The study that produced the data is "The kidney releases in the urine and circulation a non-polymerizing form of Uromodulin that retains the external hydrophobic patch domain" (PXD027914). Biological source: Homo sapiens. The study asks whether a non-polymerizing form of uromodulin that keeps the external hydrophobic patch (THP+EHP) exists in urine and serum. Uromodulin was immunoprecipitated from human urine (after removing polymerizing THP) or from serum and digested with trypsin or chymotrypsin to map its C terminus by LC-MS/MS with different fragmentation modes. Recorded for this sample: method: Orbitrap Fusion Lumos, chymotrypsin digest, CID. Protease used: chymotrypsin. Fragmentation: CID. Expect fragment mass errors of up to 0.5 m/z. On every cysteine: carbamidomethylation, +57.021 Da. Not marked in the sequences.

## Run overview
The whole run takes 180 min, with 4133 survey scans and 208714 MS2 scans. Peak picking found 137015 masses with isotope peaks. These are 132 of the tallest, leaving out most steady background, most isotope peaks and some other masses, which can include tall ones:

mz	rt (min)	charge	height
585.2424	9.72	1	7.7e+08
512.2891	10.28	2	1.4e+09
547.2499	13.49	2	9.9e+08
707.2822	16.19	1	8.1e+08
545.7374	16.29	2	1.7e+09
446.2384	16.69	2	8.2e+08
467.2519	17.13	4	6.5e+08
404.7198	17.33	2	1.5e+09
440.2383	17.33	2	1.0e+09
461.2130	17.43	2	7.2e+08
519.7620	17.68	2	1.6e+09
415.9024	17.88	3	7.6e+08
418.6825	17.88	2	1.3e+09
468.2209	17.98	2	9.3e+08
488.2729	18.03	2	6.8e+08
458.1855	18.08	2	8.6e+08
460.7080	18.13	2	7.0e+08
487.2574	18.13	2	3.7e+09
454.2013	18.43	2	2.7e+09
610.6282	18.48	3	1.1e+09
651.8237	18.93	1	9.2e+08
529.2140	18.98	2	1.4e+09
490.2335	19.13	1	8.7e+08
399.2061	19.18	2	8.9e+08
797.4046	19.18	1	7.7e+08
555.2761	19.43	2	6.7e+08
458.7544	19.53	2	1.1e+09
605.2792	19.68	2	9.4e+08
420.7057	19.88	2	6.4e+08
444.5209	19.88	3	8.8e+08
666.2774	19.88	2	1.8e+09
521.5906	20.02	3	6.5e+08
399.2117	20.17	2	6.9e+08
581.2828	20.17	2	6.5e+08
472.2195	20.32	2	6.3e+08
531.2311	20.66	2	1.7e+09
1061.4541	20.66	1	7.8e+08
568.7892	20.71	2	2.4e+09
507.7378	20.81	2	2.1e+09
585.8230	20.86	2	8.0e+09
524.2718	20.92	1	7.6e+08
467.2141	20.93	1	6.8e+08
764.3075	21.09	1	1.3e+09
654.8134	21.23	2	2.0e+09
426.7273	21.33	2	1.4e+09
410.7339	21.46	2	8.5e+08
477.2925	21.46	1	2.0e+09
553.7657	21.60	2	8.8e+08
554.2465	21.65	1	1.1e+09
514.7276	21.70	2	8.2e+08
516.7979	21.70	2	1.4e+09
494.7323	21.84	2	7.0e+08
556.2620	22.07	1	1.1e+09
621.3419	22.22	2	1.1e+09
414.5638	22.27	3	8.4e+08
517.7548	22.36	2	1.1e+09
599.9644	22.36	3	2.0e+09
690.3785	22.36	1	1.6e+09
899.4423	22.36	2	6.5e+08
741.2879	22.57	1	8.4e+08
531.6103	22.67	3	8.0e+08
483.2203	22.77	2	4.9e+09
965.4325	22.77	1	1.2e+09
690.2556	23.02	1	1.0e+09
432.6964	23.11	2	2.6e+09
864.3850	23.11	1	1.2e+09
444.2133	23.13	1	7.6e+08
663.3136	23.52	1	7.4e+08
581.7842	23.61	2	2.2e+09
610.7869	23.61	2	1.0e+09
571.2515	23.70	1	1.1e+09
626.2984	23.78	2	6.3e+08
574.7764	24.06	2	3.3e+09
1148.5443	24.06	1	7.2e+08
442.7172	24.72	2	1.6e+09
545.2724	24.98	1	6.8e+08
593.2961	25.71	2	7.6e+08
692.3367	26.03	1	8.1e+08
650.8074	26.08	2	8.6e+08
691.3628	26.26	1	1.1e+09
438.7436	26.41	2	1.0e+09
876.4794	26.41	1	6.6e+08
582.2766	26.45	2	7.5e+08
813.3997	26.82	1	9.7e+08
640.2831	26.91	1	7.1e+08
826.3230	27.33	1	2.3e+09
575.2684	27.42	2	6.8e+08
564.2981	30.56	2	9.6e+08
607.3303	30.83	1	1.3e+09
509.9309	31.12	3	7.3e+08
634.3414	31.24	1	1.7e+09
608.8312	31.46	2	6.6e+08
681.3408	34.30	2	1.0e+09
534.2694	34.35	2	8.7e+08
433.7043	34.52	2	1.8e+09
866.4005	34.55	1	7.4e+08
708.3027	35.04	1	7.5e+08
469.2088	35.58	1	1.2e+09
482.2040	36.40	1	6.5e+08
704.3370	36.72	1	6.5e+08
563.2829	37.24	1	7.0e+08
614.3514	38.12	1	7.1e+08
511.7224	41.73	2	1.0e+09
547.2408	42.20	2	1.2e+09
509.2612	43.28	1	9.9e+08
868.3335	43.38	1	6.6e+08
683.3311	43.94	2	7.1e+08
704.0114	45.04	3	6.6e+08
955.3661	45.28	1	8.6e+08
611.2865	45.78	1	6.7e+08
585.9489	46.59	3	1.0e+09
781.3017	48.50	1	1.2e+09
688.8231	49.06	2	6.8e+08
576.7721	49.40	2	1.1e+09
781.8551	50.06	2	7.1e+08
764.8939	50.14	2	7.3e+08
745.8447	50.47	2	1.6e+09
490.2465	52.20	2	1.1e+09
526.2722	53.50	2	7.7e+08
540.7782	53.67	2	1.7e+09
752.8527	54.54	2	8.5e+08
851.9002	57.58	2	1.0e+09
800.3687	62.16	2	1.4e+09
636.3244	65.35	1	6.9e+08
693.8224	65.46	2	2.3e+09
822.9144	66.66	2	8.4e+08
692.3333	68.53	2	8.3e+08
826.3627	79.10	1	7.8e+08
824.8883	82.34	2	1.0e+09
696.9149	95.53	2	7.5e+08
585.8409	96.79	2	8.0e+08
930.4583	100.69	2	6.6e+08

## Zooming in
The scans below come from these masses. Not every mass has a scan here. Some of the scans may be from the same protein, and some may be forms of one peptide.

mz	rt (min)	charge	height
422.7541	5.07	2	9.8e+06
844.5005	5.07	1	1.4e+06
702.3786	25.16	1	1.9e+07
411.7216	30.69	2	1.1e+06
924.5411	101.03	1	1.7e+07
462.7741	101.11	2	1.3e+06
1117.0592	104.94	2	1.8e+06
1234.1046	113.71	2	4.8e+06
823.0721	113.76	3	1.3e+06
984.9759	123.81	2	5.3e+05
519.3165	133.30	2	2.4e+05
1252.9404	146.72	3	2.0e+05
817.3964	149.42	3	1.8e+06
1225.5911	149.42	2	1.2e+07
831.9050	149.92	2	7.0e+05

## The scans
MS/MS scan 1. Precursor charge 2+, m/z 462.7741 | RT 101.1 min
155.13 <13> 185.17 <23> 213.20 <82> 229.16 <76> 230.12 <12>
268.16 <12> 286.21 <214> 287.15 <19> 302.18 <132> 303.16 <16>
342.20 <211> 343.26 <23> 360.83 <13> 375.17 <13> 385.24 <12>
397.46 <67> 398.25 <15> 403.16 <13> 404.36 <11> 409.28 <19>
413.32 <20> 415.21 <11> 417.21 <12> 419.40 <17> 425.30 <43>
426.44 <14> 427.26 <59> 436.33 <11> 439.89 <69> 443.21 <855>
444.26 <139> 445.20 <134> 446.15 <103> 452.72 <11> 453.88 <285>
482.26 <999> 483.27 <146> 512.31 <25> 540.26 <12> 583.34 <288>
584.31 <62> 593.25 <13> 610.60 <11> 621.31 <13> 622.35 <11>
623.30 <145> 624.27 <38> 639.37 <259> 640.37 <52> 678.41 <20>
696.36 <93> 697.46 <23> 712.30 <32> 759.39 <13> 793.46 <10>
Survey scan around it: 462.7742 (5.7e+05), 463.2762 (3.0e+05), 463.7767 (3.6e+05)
Identified fragments:
ion	m/z
y2	229.16
y3	286.21
y5	482.26
y6	583.34
y7	712.30
b2	213.20
b3	342.20
b4	443.21
b6	639.37
b7	696.36
b4-H2O	425.30
a2	185.17
a5	512.31
precursor-H2O++	453.88
b4-H2O iso1	426.44
b4 iso1	444.26
y5 iso1	483.27
y6 iso1	584.31
b6 iso1	640.37
b7 iso1	697.46
Best match: VLETPVGPL
Conf.: very strong, 99%
Not ruled out: none close
Protein: Collagen alpha-1(XVIII) chain (COL18A1, P39060)

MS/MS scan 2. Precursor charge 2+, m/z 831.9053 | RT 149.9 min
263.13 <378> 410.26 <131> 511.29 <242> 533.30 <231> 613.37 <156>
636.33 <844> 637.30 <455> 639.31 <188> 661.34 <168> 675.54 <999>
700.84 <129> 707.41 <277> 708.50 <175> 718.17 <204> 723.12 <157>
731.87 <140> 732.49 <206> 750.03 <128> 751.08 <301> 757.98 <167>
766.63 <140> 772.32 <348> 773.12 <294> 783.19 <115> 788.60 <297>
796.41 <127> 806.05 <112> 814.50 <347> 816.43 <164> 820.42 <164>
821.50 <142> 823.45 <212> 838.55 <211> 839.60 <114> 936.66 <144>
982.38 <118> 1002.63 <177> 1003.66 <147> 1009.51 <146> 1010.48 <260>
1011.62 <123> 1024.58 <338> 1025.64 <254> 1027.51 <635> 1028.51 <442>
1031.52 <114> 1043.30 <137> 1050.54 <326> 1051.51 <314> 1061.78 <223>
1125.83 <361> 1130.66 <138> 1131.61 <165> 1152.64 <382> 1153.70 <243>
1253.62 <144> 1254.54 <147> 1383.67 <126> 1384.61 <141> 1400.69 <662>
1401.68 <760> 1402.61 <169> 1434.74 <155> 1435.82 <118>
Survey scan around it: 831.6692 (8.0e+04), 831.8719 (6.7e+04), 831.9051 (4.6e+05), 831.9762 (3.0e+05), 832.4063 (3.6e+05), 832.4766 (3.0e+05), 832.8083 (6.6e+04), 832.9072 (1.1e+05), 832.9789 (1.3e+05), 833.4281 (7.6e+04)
Identified fragments:
ion	m/z
y2	263.13
y3	410.26
y5	636.33
y6	707.41
y9	1050.54
b6	613.37
b10	1027.51
b12	1253.62
b13	1400.69
b10-H2O	1009.51
b10-NH3	1010.48
b13-NH3	1383.67
y5 iso1	637.30
b10-NH3 iso1	1011.62
b10 iso1	1028.51
Best match: VSVLDVNDNAPEFPF
Conf.: very strong, 99%
Not ruled out: none close
Protein: Cadherin-related family member 5 (CDHR5, Q9HBB8)

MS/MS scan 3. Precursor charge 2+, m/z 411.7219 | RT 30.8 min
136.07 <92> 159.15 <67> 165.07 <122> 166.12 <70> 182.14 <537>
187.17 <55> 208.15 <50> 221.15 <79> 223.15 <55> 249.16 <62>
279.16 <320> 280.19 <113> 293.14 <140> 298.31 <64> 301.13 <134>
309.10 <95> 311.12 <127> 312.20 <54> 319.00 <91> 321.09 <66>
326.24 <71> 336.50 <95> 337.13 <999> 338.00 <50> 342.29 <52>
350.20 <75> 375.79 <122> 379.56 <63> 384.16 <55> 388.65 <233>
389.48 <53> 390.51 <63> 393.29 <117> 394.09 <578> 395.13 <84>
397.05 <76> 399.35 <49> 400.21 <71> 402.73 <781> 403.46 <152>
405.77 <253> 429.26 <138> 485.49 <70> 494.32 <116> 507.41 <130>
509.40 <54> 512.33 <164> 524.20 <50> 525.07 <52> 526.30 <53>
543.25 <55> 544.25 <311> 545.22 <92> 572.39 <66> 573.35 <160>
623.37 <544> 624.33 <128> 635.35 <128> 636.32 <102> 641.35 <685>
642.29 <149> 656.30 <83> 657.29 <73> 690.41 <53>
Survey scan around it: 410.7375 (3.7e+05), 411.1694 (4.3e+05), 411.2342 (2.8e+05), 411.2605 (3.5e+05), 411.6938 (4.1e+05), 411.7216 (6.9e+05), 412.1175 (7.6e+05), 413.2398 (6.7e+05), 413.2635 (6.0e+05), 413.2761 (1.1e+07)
Identified fragments:
ion	m/z
y1	166.12
y2	279.16
y3	394.09
y5	636.32
b2	187.17
b3	301.13
b4	429.26
b5	544.25
b5-H2O	526.30
a2	159.15
precursor-H2O++	402.73
y3 iso1	395.13
b5 iso1	545.22
Best match: SVNKDIF
Conf.: moderate, 75%
Not ruled out: GTAVSGAIF [very weak, 5%]
Protein: Cadherin-related family member 5 (CDHR5, Q9HBB8), if the peptide is right

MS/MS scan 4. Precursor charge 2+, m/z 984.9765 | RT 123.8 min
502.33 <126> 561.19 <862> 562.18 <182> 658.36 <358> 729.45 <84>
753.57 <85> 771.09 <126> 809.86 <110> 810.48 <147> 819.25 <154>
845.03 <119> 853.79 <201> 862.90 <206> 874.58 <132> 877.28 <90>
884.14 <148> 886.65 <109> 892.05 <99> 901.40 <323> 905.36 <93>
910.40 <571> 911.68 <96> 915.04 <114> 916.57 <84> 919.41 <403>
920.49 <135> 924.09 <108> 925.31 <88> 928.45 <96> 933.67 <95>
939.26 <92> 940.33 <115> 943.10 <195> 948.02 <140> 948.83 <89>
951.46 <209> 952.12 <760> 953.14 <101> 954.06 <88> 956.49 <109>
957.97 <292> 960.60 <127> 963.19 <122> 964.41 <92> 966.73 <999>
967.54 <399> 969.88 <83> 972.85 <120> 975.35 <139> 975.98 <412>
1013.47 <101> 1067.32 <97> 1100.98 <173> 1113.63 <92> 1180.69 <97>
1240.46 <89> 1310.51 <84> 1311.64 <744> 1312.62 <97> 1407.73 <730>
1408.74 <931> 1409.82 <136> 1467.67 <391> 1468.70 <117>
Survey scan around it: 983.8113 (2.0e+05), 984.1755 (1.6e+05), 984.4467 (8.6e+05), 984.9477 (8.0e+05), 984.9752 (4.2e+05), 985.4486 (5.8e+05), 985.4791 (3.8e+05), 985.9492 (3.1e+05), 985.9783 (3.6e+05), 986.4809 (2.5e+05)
Identified fragments:
ion	m/z
y5	502.33
y8	729.45
y10	956.49
y13	1311.64
b10	1013.47
b12	1240.46
b15	1467.67
y7 or b7	658.36
precursor-H2O++	975.98
y13 iso1	1312.62
b15 iso1	1468.70
Best match: SAESPDAPEENIAGVGAEIL
Conf.: moderate, 80%
Not ruled out: none close
Protein: Collagen alpha-1(XVIII) chain (COL18A1, P39060), if the peptide is right

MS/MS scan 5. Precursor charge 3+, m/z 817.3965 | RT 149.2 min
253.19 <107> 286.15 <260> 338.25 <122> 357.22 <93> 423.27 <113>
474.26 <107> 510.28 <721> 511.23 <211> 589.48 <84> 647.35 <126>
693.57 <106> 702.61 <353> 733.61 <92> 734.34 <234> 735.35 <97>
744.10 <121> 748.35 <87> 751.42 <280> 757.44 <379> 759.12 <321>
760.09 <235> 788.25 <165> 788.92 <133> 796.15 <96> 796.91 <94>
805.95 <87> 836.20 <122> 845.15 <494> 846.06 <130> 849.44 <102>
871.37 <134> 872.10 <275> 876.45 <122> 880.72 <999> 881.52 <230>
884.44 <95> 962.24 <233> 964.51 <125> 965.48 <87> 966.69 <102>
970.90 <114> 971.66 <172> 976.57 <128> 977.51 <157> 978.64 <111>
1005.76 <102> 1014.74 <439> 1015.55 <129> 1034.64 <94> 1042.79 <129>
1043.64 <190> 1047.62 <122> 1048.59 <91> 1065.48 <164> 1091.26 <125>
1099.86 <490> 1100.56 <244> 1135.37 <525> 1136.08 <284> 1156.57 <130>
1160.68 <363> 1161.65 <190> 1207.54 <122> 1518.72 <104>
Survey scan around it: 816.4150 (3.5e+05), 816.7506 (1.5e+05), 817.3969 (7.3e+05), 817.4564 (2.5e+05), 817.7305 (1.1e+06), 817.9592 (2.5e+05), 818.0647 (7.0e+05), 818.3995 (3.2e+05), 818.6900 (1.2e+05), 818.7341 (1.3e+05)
Identified fragments:
ion	m/z
y2	253.19
y4	423.27
y7	734.34
y8	849.44
y9	964.51
y10	1065.48
b3	338.25
b5	510.28
b11	1156.57
b13++	693.57
b14++	744.10
b19++	1014.74
b21++	1099.86
b22++	1135.37
b19-H2O++	1005.76
b5 iso1	511.23
y7 iso1	735.35
y9 iso1	965.48
Best match: (pyro)-QLLGDPPPQQVTQTDDPDVGLAY
Conf.: strong, 90%
Not ruled out: none close
Protein: Collagen alpha-1(XVIII) chain (COL18A1, P39060)

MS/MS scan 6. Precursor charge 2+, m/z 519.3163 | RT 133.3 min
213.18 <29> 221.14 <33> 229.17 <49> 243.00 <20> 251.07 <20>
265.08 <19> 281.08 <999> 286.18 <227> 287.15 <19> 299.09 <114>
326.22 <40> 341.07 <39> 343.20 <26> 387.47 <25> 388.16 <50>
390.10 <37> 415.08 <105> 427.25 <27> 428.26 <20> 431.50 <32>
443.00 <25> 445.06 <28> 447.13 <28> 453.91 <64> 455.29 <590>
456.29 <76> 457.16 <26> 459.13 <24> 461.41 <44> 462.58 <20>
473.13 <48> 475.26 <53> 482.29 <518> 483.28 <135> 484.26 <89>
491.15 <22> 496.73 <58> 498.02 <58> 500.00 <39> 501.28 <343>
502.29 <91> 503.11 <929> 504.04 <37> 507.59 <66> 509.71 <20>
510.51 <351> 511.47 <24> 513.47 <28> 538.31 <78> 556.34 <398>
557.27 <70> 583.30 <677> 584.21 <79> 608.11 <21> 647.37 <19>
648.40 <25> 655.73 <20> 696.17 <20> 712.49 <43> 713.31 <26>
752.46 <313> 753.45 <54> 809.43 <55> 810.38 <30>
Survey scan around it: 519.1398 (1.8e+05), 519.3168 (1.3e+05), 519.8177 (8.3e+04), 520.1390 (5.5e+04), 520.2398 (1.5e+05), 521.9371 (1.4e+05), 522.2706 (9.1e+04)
Compared with scan 1, the neutral mass is about 113.08 Da heavier. Shared peaks include scan 1's y2, y3, y5 and y6. Shifted by that mass: scan 1's b2 to 326.22 (b3 here), b3 to 455.29 (b4 here), b4 to 556.34 (b5 here), b6 to 752.46 (b7 here), b7 to 809.43 (b8 here).
Identified fragments:
ion	m/z
y2	229.17
y3	286.18
y5	482.29
y6	583.30
b2	213.18
b3	326.22
b4	455.29
b5	556.34
b7	752.46
b8	809.43
b5-H2O	538.31
a4	427.25
precursor-H2O++	510.51
b4 iso1	456.29
y5 iso1	483.28
b5 iso1	557.27
y6 iso1	584.21
b7 iso1	753.45
b8 iso1	810.38
Best match: LVLETPVGPL
Conf.: very strong, 99%
Not ruled out: none close
Protein: Collagen alpha-1(XVIII) chain (COL18A1, P39060)

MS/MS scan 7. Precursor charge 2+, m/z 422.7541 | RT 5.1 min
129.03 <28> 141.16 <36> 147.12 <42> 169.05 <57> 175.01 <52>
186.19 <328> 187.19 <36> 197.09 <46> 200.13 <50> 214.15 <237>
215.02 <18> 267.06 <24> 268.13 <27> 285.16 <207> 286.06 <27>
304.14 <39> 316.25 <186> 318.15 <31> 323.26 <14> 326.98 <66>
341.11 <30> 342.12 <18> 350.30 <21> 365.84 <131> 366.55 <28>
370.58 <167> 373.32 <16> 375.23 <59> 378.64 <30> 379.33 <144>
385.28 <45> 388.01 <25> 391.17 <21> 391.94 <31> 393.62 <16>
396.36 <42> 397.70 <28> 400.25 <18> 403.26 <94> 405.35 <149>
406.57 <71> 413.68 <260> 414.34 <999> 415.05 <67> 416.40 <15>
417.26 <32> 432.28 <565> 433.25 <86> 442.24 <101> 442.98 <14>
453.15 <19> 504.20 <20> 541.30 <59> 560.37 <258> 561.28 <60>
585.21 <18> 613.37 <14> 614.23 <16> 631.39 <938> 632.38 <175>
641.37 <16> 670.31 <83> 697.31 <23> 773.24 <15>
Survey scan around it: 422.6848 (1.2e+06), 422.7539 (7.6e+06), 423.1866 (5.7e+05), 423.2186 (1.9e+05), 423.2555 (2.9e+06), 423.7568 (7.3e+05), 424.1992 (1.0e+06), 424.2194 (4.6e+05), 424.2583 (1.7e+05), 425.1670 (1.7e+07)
Identified fragments:
ion	m/z
y3	375.23
y4	432.28
y5	560.37
y6	631.39
y6++	316.25
y7++	365.84
b2	214.15
b3	285.16
b2-NH3	197.09
b3-NH3	268.13
a2	186.19
a4	385.28
precursor-H2O++	413.68
y4 iso1	433.25
y5 iso1	561.28
y6 iso1	632.38
Best match: NVAKGIRS
Conf.: very strong, 99%
Not ruled out: none close
Protein: Collagen alpha-1(XVIII) chain (COL18A1, P39060)

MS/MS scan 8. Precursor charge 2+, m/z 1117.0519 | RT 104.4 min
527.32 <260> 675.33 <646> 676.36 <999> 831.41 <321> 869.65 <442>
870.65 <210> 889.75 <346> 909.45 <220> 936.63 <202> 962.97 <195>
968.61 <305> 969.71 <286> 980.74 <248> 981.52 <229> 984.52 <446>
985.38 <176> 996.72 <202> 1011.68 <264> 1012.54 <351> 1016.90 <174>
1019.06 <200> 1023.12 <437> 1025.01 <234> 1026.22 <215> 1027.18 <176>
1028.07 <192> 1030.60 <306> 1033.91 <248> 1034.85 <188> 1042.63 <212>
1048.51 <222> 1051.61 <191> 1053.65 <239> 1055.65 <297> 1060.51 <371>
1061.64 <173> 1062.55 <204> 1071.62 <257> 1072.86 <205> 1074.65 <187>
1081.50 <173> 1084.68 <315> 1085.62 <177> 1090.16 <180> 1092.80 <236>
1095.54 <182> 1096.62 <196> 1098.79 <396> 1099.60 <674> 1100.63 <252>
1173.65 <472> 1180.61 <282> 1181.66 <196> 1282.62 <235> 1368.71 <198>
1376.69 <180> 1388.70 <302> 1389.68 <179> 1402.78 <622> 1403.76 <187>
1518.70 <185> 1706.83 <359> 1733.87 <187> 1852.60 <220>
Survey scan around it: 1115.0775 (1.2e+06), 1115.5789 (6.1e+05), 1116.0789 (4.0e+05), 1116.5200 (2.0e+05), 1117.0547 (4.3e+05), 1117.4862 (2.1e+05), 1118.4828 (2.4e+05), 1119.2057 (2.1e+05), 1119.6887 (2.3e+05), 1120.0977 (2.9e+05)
Identified fragments:
ion	m/z
y8	831.41
y10	1060.51
y16	1706.83
b5	527.32
b10	1074.65
b11	1173.65
b13	1402.78
b16	1733.87
y10 iso1	1061.64
b13 iso1	1403.76
Best match: QLLGDPPPQQVTQTDDPDVGL
Conf.: strong, 85%
Not ruled out: none close
Protein: Collagen alpha-1(XVIII) chain (COL18A1, P39060)

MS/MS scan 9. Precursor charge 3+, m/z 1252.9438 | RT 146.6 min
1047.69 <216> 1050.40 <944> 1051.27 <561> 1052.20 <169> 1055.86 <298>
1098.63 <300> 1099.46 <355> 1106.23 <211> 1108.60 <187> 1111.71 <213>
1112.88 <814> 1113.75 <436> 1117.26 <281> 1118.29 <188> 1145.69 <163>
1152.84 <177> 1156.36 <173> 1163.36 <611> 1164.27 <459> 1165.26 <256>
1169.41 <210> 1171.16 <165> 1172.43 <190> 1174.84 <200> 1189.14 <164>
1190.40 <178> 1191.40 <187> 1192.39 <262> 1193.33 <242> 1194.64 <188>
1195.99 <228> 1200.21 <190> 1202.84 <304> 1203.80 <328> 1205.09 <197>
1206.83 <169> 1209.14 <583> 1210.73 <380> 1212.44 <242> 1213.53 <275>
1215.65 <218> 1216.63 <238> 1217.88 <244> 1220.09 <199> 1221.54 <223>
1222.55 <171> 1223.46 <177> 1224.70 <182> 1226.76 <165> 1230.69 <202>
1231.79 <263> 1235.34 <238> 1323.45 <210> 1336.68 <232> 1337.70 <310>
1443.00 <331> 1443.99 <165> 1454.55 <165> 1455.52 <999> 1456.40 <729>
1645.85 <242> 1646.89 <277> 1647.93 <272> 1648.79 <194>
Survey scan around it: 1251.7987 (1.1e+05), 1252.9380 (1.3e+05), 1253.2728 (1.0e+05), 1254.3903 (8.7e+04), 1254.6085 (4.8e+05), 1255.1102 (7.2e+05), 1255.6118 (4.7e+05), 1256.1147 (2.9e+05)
Identified fragments:
ion	m/z
y10	1108.60
y11	1221.54
y12	1336.68
y15	1645.85
y21++	1152.84
y29+++	1098.63
y11 iso1	1222.55
y15 iso1	1646.89
Best match: CSVN(deam)KDIFEVEENTNVTEPLVDIHVPEGQEVTL at M+2
Conf.: very weak, 20%
Not ruled out: CSVNKDIFEVEENTN(deam)VTEPLVDIHVPEGQEVTL at M+2 [very weak, 20%]; CSVNKDIFEVEEN(deam)TNVTEPLVDIHVPEGQEVTL at M+2 [very weak, 15%]; CSVNKDIFEVEENTNVTEPLVDIHVPEGQEVTL at M+3 [very weak, 5%]
Protein: Cadherin-related family member 5 (CDHR5, Q9HBB8), if the peptide is right

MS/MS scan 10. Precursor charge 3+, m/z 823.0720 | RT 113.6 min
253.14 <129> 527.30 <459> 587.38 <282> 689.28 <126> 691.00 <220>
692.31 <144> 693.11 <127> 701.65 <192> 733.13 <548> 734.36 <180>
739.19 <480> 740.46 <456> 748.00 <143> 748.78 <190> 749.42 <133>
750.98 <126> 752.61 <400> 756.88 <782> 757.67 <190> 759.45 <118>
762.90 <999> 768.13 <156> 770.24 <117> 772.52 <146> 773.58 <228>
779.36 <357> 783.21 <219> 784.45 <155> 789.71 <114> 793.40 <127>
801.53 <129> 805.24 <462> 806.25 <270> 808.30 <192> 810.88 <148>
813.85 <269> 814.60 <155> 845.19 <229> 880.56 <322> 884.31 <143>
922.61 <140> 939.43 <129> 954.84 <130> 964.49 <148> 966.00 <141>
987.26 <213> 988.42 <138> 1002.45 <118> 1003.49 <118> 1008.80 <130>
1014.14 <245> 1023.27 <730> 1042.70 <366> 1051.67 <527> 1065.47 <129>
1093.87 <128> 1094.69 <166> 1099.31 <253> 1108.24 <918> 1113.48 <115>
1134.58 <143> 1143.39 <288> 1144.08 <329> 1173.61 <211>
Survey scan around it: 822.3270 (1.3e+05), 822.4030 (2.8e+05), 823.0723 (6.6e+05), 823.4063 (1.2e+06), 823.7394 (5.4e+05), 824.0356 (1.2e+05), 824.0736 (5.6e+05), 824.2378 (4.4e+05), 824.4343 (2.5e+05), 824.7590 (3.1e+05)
Compared with scan 5, the neutral mass is about 17.03 Da heavier. Recurring here: that scan's y2, y9 and y10. Moved by the same mass, divided by the ion's charge: scan 5's b5 to 527.30, b11 to 1173.61, b14++ to 752.61, b19++ to 1023.27, b21++ to 1108.24.
Identified fragments:
ion	m/z
y2	253.14
y9	964.49
y10	1065.47
b5	527.30
b11	1173.61
b11++	587.38
b14++	752.61
b19++	1023.27
b20++	1051.67
b21++	1108.24
b19-H2O++	1014.14
b20-H2O++	1042.70
b22-H2O++	1134.58
Best match: QLLGDPPPQQVTQTDDPDVGLAY
Conf.: strong, 90%
Not ruled out: none close
Protein: Collagen alpha-1(XVIII) chain (COL18A1, P39060)

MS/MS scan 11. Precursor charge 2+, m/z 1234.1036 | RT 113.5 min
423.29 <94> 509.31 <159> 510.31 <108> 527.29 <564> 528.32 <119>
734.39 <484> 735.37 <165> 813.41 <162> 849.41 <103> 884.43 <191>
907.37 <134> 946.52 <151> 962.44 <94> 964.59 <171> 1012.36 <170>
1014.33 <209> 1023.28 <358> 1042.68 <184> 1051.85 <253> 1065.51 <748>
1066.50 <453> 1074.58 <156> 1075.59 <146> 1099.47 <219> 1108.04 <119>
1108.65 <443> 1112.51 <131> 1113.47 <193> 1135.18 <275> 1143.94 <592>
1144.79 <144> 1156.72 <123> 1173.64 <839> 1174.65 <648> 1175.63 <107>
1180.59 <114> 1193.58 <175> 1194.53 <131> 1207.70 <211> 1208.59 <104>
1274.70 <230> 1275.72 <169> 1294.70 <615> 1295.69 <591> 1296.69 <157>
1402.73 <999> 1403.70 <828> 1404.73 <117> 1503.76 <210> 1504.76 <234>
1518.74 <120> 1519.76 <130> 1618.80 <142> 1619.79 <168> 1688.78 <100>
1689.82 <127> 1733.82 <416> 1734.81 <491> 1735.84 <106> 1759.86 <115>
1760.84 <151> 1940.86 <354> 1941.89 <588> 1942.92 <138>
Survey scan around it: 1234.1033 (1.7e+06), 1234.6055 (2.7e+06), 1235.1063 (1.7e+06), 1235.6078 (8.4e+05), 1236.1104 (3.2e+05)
Same neutral mass as scan 10, in a different charge state and at about the same time. The peaks in common include scan 10's b5, b11 and y10.
Identified fragments:
ion	m/z
y4	423.29
y7	734.39
y8	849.41
y10	1065.51
y11	1193.58
y12	1294.70
y18	1940.86
b5	527.29
b9	946.52
b10	1074.58
b11	1173.64
b12	1274.70
b13	1402.73
b14	1503.76
b15	1618.80
b16	1733.82
y14-NH3	1504.76
b5-H2O	509.31
b5 iso1	528.32
y7 iso1	735.37
y10 iso1	1066.50
b11 iso1	1174.65
y11 iso1	1194.53
b12 iso1	1275.72
y12 iso1	1295.69
b13 iso1	1403.70
b15 iso1	1619.79
b16 iso1	1734.81
Best match: QLLGDPPPQQVTQTDDPDVGLAY
Conf.: strong, 90%
Not ruled out: none close
Protein: Collagen alpha-1(XVIII) chain (COL18A1, P39060)

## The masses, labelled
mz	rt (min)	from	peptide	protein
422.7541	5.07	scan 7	NVAKGIRS	COL18A1
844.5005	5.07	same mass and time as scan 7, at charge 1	NVAKGIRS	COL18A1
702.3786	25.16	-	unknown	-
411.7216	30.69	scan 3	SVNKDIF (uncertain)	CDHR5, if the peptide is right
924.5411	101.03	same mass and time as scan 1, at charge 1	VLETPVGPL	COL18A1
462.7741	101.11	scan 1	VLETPVGPL	COL18A1
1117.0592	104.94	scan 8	QLLGDPPPQQVTQTDDPDVGL	COL18A1
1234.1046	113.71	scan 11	QLLGDPPPQQVTQTDDPDVGLAY	COL18A1
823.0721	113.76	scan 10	QLLGDPPPQQVTQTDDPDVGLAY	COL18A1
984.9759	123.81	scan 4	SAESPDAPEENIAGVGAEIL (uncertain)	COL18A1, if the peptide is right
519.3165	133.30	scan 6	LVLETPVGPL	COL18A1
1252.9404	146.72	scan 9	CSVN(deam)KDIFEVEENTNVTEPLVDIHVPEGQEVTL at M+2 (only a guess)	CDHR5, if the peptide is right
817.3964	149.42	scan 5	(pyro)-QLLGDPPPQQVTQTDDPDVGLAY	COL18A1
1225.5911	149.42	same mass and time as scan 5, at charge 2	(pyro)-QLLGDPPPQQVTQTDDPDVGLAY	COL18A1
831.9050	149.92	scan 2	VSVLDVNDNAPEFPF	CDHR5

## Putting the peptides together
- Scans 1, 5, 6, 7, 8, 10 and 11: 5 peptides of Collagen alpha-1(XVIII) chain (COL18A1, P39060). These scans cover residues 116-123, 143-152 and 461-483 of its 1754 residues. Scan 4 may belong here too.